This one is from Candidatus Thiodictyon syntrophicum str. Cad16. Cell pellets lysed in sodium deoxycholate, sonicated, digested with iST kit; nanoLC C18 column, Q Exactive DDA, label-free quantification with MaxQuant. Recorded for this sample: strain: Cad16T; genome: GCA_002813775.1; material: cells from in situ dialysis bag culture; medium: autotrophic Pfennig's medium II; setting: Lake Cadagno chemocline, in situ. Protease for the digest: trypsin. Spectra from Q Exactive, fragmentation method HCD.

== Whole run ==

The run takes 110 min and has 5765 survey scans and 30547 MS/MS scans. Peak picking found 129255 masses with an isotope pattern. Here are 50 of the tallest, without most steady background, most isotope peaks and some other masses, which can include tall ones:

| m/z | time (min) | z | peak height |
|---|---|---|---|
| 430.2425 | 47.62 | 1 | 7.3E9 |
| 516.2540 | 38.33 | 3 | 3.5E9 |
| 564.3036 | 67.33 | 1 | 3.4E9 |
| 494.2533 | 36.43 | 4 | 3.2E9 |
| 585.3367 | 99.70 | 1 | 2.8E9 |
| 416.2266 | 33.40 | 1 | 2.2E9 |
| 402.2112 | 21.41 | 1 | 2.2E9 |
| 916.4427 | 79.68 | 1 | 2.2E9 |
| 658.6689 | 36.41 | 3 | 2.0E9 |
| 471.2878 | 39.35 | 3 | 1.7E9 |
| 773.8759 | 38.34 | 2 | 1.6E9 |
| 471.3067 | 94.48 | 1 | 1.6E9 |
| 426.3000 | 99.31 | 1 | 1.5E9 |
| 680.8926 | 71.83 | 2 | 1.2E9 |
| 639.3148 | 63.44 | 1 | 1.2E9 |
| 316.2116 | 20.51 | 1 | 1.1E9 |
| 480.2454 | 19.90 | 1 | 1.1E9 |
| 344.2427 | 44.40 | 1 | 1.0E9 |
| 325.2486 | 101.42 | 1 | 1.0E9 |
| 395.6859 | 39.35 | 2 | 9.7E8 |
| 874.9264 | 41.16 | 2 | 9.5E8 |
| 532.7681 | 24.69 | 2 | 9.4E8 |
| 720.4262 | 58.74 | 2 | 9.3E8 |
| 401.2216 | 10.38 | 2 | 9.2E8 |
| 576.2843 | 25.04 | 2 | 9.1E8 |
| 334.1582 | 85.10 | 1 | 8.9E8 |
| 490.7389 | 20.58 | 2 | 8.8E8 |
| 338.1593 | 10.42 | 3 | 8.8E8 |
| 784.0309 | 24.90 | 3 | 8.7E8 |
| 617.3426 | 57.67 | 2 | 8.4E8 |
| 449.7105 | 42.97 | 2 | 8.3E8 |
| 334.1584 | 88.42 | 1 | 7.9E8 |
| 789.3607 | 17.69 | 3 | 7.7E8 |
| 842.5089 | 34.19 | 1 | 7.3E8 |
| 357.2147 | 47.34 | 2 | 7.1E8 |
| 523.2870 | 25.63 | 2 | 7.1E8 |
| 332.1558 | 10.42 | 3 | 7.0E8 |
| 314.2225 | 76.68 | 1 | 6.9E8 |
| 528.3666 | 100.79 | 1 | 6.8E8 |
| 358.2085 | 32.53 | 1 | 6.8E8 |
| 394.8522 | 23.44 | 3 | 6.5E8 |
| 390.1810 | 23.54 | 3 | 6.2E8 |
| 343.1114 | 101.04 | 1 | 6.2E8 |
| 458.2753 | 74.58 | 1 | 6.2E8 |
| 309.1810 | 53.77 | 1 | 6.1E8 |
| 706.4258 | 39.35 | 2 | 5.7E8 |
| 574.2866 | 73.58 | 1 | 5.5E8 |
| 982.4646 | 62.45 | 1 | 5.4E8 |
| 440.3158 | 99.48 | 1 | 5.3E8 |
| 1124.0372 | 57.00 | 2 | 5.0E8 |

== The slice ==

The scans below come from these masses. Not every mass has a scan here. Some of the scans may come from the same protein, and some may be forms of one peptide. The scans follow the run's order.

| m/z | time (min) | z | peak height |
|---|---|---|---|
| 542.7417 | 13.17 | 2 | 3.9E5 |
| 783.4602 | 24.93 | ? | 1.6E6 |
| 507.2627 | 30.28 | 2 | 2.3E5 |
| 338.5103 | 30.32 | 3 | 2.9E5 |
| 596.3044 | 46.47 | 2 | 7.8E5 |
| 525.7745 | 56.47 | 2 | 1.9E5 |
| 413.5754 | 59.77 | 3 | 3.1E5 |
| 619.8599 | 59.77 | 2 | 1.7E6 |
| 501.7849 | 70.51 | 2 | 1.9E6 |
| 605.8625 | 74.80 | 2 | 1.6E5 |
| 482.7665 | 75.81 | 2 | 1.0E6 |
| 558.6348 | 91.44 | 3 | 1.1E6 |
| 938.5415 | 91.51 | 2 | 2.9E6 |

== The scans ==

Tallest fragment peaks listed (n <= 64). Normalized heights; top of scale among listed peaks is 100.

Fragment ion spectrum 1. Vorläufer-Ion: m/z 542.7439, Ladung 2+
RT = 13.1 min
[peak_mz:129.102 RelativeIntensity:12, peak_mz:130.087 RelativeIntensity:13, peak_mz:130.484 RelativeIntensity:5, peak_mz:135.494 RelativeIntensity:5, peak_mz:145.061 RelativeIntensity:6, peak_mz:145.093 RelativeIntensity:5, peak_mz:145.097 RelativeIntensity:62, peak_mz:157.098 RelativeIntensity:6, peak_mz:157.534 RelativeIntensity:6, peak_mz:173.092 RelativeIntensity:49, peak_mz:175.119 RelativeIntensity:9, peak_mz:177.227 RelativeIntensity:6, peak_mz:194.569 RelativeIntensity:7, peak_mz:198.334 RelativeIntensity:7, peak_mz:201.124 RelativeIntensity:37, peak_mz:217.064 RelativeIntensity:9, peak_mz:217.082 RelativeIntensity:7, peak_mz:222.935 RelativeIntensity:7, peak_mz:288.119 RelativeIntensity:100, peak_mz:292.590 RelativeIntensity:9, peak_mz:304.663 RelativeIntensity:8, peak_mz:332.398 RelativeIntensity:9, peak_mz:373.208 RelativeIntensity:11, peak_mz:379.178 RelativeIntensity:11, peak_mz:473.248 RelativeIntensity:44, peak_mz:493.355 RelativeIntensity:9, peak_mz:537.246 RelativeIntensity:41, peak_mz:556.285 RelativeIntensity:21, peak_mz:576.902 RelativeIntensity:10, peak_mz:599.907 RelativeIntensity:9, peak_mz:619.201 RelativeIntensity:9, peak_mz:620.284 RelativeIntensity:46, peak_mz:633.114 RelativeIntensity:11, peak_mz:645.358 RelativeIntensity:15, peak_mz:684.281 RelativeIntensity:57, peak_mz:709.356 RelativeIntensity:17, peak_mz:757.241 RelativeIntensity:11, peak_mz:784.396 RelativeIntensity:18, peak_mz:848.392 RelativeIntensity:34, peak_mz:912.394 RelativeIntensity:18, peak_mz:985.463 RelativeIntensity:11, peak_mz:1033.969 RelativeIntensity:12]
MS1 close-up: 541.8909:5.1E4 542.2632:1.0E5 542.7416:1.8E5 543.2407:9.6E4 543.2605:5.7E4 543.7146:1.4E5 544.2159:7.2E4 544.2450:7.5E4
Peptide matches:
* TADIM[+15.9949]SAGM[+15.9949]R [high]
Source protein: 3-isopropylmalate dehydrogenase (leuB, A0A2K8U746, Candidatus Thiodictyon)
Ion assignments: 145.10 = a2, 173.09 = b2, 175.12 = y1, 288.12 = b3, 379.18 = y3, 473.25 = y5-CH4SO, 537.25 = y5, 620.28 = y6-CH4SO, 684.28 = y6, 848.39 = y8-CH4SO, 912.39 = y8

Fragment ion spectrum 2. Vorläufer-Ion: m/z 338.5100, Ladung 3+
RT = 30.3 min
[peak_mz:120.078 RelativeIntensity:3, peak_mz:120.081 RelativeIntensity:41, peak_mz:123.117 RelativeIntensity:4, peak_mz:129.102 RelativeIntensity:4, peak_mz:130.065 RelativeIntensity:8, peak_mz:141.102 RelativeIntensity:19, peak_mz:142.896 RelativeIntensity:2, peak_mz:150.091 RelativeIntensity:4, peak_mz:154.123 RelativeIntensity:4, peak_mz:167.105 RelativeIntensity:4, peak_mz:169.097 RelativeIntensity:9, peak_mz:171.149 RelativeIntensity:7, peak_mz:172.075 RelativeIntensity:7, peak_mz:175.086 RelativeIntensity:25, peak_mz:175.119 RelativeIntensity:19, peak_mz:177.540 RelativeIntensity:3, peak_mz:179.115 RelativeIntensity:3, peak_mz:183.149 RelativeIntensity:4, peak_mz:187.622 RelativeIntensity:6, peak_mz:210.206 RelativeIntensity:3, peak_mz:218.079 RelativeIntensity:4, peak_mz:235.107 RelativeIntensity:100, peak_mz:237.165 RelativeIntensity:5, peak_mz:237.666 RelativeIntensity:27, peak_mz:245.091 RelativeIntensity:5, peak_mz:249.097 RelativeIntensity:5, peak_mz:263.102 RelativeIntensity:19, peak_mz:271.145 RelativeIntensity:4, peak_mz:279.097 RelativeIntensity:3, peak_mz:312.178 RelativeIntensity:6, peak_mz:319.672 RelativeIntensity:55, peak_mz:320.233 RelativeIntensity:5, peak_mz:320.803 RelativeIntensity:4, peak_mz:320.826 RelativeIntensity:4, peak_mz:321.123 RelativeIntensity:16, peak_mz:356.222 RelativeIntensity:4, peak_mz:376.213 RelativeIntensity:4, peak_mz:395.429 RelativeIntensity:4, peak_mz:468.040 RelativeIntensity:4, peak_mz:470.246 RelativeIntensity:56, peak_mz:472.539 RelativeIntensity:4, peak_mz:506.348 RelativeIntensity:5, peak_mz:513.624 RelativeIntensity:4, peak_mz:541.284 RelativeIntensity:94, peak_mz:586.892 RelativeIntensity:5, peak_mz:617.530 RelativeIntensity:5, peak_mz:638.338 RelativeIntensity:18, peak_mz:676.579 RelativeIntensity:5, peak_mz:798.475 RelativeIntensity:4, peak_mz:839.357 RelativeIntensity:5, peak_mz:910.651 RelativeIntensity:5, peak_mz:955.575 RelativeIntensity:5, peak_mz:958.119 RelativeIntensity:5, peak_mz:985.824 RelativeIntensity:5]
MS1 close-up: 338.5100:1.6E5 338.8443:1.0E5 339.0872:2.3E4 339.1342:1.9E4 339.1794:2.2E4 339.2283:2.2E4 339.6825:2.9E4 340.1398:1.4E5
Peptide matches:
* DFLPAGTHR [high]
Source protein: Amine oxidase (THSYN_03790, A0A2K8U3K8, Candidatus Thiodictyon)
Ion assignments: 120.08 = immonium F, 141.10 = internal PA-CO, 169.10 = internal PA, 175.12 = y1, 235.11 = a2, 245.09 = b2-H2O, 263.10 = b2, 271.15 = y5 2+, 312.18 = y2, 319.67 = y6 2+, 376.21 = y7 2+, 470.25 = y4, 541.28 = y5, 638.34 = y6

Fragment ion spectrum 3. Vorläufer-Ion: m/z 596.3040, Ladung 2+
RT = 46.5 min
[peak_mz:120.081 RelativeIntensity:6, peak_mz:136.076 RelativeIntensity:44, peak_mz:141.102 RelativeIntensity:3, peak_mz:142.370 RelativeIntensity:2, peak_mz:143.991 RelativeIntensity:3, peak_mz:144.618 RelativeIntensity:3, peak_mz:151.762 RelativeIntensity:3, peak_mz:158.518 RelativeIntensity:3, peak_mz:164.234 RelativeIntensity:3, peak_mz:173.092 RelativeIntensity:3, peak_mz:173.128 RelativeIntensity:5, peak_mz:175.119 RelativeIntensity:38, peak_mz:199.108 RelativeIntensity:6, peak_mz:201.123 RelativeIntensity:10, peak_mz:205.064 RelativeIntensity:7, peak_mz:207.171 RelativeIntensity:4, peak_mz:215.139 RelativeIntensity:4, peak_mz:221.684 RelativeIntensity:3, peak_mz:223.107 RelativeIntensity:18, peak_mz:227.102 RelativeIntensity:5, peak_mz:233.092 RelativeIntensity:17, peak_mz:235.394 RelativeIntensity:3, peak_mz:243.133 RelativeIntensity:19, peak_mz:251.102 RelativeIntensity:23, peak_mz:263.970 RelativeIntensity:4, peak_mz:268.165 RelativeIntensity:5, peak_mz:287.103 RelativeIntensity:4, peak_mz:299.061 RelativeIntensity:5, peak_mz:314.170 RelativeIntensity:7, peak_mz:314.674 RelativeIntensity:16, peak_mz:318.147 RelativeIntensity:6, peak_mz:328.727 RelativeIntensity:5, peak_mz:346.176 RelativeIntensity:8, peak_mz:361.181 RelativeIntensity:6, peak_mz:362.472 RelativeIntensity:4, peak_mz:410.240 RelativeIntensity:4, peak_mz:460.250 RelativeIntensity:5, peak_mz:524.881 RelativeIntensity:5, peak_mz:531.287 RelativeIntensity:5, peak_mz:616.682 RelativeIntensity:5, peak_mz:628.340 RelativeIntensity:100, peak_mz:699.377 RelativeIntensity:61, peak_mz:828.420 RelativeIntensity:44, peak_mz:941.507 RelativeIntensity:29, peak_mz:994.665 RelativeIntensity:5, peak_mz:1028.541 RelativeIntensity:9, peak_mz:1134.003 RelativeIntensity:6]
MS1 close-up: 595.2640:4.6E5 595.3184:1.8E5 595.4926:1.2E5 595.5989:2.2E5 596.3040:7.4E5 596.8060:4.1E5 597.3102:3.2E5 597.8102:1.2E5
Peptide matches:
* YSLEAPAVADR [high]
Source protein: 3-isopropylmalate dehydrogenase (leuB, A0A2K8U746, Candidatus Thiodictyon)
Ion assignments: 136.08 = immonium Y, 173.13 = internal SL-CO, 175.12 = y1, 201.12 = internal SL, 215.14 = internal LE-CO, 223.11 = a2, 233.09 = b2-H2O, 243.13 = internal LE, 251.10 = b2, 268.17 = internal PAV, 314.17 = internal LEA, 314.67 = y6 2+, 346.18 = b3-H2O, 361.18 = y3, 460.25 = y4, 531.29 = y5, 628.34 = y6, 699.38 = y7, 828.42 = y8, 941.51 = y9, 1028.54 = y10

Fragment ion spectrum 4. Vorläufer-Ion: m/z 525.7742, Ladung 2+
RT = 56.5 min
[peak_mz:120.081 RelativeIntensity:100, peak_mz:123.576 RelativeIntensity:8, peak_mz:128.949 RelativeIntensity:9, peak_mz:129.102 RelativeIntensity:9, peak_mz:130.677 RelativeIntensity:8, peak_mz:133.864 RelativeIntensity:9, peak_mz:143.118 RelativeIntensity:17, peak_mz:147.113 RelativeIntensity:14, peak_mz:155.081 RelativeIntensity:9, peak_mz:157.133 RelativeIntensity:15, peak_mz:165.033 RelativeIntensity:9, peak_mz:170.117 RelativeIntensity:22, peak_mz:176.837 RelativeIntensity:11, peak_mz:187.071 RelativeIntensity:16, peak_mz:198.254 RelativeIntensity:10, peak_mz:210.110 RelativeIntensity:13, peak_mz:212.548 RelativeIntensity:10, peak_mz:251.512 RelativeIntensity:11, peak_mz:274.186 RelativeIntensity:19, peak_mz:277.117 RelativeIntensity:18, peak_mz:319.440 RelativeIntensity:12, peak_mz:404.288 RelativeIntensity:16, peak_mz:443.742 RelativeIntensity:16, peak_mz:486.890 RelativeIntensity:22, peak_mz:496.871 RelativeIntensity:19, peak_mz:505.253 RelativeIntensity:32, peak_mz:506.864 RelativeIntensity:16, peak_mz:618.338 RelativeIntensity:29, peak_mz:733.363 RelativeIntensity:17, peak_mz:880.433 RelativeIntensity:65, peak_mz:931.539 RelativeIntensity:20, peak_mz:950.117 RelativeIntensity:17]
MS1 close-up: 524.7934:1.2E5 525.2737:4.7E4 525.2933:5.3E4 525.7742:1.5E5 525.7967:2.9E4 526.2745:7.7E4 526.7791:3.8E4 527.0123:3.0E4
Peptide matches:
* VAFDLAMQR [fairly high]
Source protein: 3-isopropylmalate dehydrogenase (leuB, A0A2K8U746, Candidatus Thiodictyon)
Ion assignments: 120.08 = immonium F, 143.12 = a2, 505.25 = y4, 618.34 = y5, 733.36 = y6, 880.43 = y7

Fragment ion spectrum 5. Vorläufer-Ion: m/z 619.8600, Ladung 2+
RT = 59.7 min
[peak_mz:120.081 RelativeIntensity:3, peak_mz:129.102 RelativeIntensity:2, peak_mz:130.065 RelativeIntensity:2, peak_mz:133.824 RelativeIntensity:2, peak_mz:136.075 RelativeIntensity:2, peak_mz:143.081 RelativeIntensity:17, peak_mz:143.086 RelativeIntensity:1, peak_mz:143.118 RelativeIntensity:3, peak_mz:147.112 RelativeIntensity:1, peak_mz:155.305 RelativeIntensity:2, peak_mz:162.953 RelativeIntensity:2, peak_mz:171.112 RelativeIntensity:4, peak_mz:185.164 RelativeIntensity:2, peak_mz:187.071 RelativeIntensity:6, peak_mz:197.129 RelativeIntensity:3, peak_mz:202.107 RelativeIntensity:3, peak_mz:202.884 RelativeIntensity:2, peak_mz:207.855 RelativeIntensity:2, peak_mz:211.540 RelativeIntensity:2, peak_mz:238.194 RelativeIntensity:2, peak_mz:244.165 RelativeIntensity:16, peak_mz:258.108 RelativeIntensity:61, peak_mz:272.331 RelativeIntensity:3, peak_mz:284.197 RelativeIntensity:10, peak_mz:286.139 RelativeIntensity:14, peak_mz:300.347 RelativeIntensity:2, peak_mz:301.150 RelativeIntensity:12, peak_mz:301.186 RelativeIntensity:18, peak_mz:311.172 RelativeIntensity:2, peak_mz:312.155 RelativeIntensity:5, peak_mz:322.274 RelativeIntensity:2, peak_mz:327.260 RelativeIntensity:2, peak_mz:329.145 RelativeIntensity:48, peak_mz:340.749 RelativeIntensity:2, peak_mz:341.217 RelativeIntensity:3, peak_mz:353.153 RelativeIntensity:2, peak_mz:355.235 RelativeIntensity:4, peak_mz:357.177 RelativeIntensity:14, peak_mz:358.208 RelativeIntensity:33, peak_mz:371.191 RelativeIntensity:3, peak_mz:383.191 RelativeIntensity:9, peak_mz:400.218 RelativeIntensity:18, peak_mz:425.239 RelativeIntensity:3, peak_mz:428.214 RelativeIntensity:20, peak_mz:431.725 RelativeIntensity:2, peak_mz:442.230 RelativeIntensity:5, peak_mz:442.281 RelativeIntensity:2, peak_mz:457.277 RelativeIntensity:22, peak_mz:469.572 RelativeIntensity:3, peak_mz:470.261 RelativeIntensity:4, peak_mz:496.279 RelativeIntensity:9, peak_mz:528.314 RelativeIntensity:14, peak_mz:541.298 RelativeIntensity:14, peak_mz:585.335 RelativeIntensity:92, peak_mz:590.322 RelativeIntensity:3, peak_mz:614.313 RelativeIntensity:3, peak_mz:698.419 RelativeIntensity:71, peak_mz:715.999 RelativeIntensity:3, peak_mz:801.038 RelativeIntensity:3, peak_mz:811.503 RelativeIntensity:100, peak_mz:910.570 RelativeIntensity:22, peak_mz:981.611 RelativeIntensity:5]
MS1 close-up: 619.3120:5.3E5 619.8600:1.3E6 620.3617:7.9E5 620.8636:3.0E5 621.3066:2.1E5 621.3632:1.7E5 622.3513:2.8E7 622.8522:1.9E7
Peptide matches:
* AADAVLLGAVGGPK [high]
Source protein: 3-isopropylmalate dehydrogenase (leuB, A0A2K8U746, Candidatus Thiodictyon)
Ion assignments: 129.10 = y1-H2O, 143.08 = b2, 143.12 = internal AV-CO, 147.11 = y1, 171.11 = internal AV, 187.07 = internal AD, 244.17 = y2, 258.11 = b3, 284.20 = internal AVL, 286.14 = internal DAV, 301.15 = a4, 301.19 = y3, 311.17 = internal VGGP, 329.15 = b4, 341.22 = internal LGAV, 355.24 = internal LLGA, 357.18 = internal ADAV, 358.21 = y4, 400.22 = a5, 428.21 = b5, 457.28 = y5, 528.31 = y6, 541.30 = b6, 585.34 = y7, 698.42 = y8, 811.50 = y9, 910.57 = y10, 981.61 = y11

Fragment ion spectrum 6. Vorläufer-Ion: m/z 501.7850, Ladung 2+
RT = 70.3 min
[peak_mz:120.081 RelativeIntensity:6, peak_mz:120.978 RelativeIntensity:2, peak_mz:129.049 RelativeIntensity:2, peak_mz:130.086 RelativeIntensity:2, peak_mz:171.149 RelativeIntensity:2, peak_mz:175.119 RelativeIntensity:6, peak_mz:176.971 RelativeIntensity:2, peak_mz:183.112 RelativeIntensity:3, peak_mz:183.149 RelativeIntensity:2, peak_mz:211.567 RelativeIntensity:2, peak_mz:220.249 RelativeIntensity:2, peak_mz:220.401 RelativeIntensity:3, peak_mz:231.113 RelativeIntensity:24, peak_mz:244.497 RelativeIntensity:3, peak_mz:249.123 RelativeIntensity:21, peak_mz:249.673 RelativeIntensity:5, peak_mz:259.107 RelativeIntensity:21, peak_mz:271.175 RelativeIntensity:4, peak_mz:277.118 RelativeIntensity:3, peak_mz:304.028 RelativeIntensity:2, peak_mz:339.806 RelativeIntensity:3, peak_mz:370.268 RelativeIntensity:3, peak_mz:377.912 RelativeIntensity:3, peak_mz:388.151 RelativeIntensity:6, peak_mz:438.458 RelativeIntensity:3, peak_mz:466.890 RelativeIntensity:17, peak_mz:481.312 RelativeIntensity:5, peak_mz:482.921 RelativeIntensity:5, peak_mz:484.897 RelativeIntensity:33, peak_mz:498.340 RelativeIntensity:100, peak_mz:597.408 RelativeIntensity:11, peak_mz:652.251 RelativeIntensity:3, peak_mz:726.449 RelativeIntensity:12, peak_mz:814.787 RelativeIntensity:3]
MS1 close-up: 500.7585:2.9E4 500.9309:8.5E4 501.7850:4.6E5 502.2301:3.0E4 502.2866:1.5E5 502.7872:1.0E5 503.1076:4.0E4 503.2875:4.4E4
Peptide matches:
* EFEVPLIR [high]
Source protein: Nitrogenase molybdenum-iron protein beta chain (THSYN_08875, A0A2K8U641, Candidatus Thiodictyon)
Ion assignments: 120.08 = immonium F, 175.12 = y1, 249.12 = a2, 249.67 = y4 2+, 259.11 = b2-H2O, 271.18 = y2-NH3, 277.12 = b2, 388.15 = b3-H2O, 481.31 = y4-NH3, 498.34 = y4, 597.41 = y5, 726.45 = y6

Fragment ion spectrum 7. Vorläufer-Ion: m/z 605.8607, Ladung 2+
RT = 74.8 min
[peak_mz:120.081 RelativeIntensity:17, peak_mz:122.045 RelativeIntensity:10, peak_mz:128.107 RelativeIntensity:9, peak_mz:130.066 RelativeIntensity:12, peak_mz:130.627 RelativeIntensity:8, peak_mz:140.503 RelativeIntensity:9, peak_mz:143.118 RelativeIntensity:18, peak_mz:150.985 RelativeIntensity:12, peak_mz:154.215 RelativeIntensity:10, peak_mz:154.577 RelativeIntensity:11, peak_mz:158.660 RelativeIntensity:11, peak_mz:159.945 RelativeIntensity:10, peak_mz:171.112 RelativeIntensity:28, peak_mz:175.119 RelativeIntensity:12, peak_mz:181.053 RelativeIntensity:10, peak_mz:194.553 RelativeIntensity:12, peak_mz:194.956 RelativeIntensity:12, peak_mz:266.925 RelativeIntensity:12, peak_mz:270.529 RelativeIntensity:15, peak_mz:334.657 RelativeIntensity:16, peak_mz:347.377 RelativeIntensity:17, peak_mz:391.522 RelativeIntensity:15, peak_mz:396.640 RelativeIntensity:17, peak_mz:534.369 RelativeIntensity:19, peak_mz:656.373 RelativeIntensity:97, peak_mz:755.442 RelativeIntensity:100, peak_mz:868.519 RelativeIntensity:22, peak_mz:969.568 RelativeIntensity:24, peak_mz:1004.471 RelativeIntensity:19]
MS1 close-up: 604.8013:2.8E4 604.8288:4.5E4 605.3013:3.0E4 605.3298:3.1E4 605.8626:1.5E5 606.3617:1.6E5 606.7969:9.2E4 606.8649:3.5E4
Peptide matches:
* GLATLVLEAAPR [high]
Source protein: Amine oxidase (THSYN_03790, A0A2K8U3K8, Candidatus Thiodictyon)
Ion assignments: 143.12 = a2, 171.11 = b2, 175.12 = y1, 656.37 = y6, 755.44 = y7, 868.52 = b9, 969.57 = y9

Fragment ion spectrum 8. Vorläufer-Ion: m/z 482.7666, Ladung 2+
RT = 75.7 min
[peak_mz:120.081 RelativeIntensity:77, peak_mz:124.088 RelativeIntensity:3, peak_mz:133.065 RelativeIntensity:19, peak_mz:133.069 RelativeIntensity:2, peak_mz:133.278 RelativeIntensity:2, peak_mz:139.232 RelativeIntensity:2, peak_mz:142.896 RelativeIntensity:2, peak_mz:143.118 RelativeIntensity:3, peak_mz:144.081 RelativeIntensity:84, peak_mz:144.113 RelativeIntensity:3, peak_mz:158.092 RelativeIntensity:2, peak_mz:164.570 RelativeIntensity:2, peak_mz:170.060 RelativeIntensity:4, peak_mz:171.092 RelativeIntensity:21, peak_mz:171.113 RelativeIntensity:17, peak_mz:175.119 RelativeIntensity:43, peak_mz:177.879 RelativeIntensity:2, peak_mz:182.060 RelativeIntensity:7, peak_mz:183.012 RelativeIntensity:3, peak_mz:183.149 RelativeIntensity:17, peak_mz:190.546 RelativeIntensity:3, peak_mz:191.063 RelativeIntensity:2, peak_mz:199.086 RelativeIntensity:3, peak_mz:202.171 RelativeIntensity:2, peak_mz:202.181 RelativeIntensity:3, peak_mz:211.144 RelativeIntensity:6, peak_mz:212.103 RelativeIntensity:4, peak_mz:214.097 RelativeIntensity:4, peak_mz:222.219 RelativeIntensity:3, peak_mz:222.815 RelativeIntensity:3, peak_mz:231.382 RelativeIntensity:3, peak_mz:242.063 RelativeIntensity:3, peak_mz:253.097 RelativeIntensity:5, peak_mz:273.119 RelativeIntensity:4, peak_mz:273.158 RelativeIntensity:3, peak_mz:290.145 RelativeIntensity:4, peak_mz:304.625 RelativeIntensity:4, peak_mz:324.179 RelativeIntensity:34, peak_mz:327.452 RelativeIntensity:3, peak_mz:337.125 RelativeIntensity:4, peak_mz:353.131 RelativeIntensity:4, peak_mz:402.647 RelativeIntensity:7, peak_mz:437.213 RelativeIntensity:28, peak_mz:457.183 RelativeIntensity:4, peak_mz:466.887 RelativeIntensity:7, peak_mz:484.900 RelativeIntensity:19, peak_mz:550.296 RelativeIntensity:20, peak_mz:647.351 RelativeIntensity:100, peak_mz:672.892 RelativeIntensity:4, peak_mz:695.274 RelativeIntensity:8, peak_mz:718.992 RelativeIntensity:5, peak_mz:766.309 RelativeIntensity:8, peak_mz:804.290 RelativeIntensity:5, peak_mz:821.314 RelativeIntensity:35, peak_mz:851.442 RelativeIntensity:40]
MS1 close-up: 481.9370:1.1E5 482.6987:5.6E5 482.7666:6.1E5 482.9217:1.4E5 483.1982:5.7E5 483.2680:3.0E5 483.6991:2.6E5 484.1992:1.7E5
Peptide matches:
* IGFPIFDR [high]
Source protein: Nitrogenase molybdenum-iron protein beta chain (THSYN_08875, A0A2K8U641, Candidatus Thiodictyon)
Ion assignments: 120.08 = immonium F, 143.12 = a2, 158.09 = y1-NH3, 171.11 = b2, 175.12 = y1, 183.15 = internal PI-CO, 211.14 = internal PI, 273.12 = y2-NH3, 290.15 = y2, 324.18 = y5 2+, 437.21 = y3, 550.30 = y4, 647.35 = y5, 851.44 = y7

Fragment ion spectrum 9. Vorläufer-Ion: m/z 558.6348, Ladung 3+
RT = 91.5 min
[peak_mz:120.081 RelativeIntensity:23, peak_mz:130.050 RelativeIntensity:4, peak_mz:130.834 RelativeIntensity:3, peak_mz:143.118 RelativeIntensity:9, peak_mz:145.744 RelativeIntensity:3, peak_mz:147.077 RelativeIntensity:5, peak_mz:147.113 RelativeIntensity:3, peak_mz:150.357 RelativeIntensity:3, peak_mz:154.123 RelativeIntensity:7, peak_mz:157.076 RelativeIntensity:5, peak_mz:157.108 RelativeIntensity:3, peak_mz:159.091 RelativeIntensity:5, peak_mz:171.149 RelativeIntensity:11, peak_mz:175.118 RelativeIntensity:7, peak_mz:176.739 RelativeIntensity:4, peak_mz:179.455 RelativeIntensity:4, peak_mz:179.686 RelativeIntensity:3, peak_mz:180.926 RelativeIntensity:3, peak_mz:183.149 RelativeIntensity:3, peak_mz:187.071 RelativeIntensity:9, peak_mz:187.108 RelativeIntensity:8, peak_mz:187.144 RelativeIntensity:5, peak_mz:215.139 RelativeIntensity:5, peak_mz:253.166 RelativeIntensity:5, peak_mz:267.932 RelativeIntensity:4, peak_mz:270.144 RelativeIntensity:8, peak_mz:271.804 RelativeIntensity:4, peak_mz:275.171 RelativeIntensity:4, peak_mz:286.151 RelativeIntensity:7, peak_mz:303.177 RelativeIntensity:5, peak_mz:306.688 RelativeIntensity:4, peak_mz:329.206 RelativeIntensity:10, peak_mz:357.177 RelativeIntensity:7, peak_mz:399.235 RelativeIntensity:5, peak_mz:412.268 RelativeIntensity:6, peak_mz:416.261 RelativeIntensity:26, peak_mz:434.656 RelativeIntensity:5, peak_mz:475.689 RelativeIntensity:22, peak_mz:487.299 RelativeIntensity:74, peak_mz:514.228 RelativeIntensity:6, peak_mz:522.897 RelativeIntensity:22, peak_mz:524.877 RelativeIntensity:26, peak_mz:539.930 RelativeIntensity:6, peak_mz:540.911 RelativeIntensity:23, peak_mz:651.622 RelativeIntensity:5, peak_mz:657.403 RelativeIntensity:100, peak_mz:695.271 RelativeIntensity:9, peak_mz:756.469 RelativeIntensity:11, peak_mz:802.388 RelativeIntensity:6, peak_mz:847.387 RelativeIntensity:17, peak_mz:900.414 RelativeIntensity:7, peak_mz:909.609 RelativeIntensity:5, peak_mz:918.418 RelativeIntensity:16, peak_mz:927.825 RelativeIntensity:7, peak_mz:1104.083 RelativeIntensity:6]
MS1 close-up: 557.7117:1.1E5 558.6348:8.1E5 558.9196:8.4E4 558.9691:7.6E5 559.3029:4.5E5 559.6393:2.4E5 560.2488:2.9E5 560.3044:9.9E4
Peptide matches:
* VSTIEMGEAVVAALRQ [high]
Source protein: 3-isopropylmalate dehydrogenase (leuB, A0A2K8U746, Candidatus Thiodictyon)
Ion assignments: 130.05 = y1-NH3, 147.08 = y1, 187.07 = internal GE, 187.11 = b2, 187.14 = internal TI-CO, 215.14 = internal TI, 270.14 = b3-H2O, 286.15 = y2-NH3, 303.18 = y2, 329.21 = y6 2+, 357.18 = internal GEAV, 399.24 = y3-NH3, 412.27 = internal AALR, 416.26 = y3, 487.30 = y4, 657.40 = y6, 756.47 = y7, 847.39 = b8, 900.41 = b9-H2O, 918.42 = b9

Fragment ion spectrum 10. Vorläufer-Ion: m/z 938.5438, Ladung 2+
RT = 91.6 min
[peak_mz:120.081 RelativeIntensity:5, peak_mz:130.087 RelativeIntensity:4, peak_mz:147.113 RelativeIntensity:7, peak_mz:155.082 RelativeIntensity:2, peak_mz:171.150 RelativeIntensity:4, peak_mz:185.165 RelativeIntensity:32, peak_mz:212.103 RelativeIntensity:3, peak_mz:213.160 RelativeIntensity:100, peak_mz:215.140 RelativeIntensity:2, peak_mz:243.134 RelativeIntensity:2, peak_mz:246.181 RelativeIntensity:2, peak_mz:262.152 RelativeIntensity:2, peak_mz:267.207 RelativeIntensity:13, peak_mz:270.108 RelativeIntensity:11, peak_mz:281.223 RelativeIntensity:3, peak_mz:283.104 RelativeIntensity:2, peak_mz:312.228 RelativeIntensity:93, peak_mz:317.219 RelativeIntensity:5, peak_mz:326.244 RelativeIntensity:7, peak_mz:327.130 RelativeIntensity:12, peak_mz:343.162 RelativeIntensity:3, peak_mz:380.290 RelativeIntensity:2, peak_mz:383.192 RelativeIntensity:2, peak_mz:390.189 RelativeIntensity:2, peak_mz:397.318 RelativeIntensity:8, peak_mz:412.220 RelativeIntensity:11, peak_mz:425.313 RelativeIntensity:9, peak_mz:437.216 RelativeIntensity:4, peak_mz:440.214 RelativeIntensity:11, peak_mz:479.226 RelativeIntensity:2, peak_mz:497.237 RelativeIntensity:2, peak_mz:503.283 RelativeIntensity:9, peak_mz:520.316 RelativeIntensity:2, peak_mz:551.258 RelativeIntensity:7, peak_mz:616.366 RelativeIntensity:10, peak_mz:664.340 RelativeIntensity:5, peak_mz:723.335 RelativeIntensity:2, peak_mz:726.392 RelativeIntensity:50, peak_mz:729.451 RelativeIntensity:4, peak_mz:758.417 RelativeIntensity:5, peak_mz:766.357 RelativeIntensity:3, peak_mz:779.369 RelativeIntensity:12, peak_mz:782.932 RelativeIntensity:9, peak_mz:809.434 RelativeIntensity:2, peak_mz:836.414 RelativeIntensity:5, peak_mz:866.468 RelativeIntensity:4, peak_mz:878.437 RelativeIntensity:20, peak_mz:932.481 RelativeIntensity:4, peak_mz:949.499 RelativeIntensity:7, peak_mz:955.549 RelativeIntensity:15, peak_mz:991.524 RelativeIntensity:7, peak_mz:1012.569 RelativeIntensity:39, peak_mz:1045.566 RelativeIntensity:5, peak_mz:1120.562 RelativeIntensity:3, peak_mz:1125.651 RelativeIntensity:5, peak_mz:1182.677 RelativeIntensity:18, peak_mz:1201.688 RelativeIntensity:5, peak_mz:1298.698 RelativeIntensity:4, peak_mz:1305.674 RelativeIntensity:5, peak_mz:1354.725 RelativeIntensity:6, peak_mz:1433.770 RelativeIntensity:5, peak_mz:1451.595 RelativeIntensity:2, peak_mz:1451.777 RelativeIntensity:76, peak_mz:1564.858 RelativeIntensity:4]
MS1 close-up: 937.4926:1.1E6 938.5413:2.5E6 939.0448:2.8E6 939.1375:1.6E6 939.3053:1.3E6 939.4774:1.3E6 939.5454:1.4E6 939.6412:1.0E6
Peptide matches:
* VLVLPGDGIGPEIIGEAVK [high]
Source protein: 3-isopropylmalate dehydrogenase (leuB, A0A2K8U746, Candidatus Thiodictyon)
Ion assignments: 130.09 = y1-NH3, 147.11 = y1, 155.08 = internal PG, 185.17 = a2, 213.16 = b2, 215.14 = internal EI-CO, 243.13 = internal EI, 246.18 = y2, 270.11 = internal PGD, 312.23 = b3, 317.22 = y3, 326.24 = internal LVL, 327.13 = internal PGDG, 343.16 = internal GDGI, 383.19 = internal LPGD, 397.32 = a4, 425.31 = b4, 440.21 = internal PGDGI, 497.24 = internal PGDGIG, 503.28 = y5, 616.37 = y6, 726.39 = y15 2+, 729.45 = y7, 782.93 = y16 2+, 955.55 = y9, 1012.57 = y10, 1125.65 = y11, 1182.68 = y12, 1354.73 = y14, 1433.77 = y15-H2O, 1451.78 = y15, 1564.86 = y16

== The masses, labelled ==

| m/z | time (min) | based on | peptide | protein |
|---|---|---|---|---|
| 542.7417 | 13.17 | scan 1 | TADIM[+15.9949]SAGM[+15.9949]R | leuB |
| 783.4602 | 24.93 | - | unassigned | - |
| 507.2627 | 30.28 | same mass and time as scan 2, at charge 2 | DFLPAGTHR | Amine oxidase (A0A2K8U3K8) |
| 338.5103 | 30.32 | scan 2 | DFLPAGTHR | Amine oxidase (A0A2K8U3K8) |
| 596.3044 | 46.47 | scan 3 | YSLEAPAVADR | leuB |
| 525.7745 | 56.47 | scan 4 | VAFDLAMQR | leuB |
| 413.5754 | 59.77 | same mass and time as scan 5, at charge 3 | AADAVLLGAVGGPK | leuB |
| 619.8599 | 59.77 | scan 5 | AADAVLLGAVGGPK | leuB |
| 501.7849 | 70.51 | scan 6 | EFEVPLIR | Nitrogenase molybdenum-iron protein beta chain (A0A2K8U641) |
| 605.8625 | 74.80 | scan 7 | GLATLVLEAAPR | Amine oxidase (A0A2K8U3K8) |
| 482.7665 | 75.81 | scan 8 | IGFPIFDR | Nitrogenase molybdenum-iron protein beta chain (A0A2K8U641) |
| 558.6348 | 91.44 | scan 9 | VSTIEMGEAVVAALRQ | leuB |
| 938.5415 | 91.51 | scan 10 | VLVLPGDGIGPEIIGEAVK | leuB |

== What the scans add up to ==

- Scans 1, 3, 4, 5, 9 and 10: 6 peptides of 3-isopropylmalate dehydrogenase (leuB, A0A2K8U746, Candidatus Thiodictyon). These scans cover residues 5-23, 65-78, 175-183, 308-318, 333-342 and 344-359 of its 359 residues.
- Scans 2 and 7: 2 peptides of Amine oxidase (THSYN_03790, A0A2K8U3K8, Candidatus Thiodictyon). These scans cover residues 27-38 and 297-305 of its 404 residues.
- Scans 6 and 8: 2 peptides of Nitrogenase molybdenum-iron protein beta chain (THSYN_08875, A0A2K8U641, Candidatus Thiodictyon). These scans cover residues 461-476 of its 523 residues.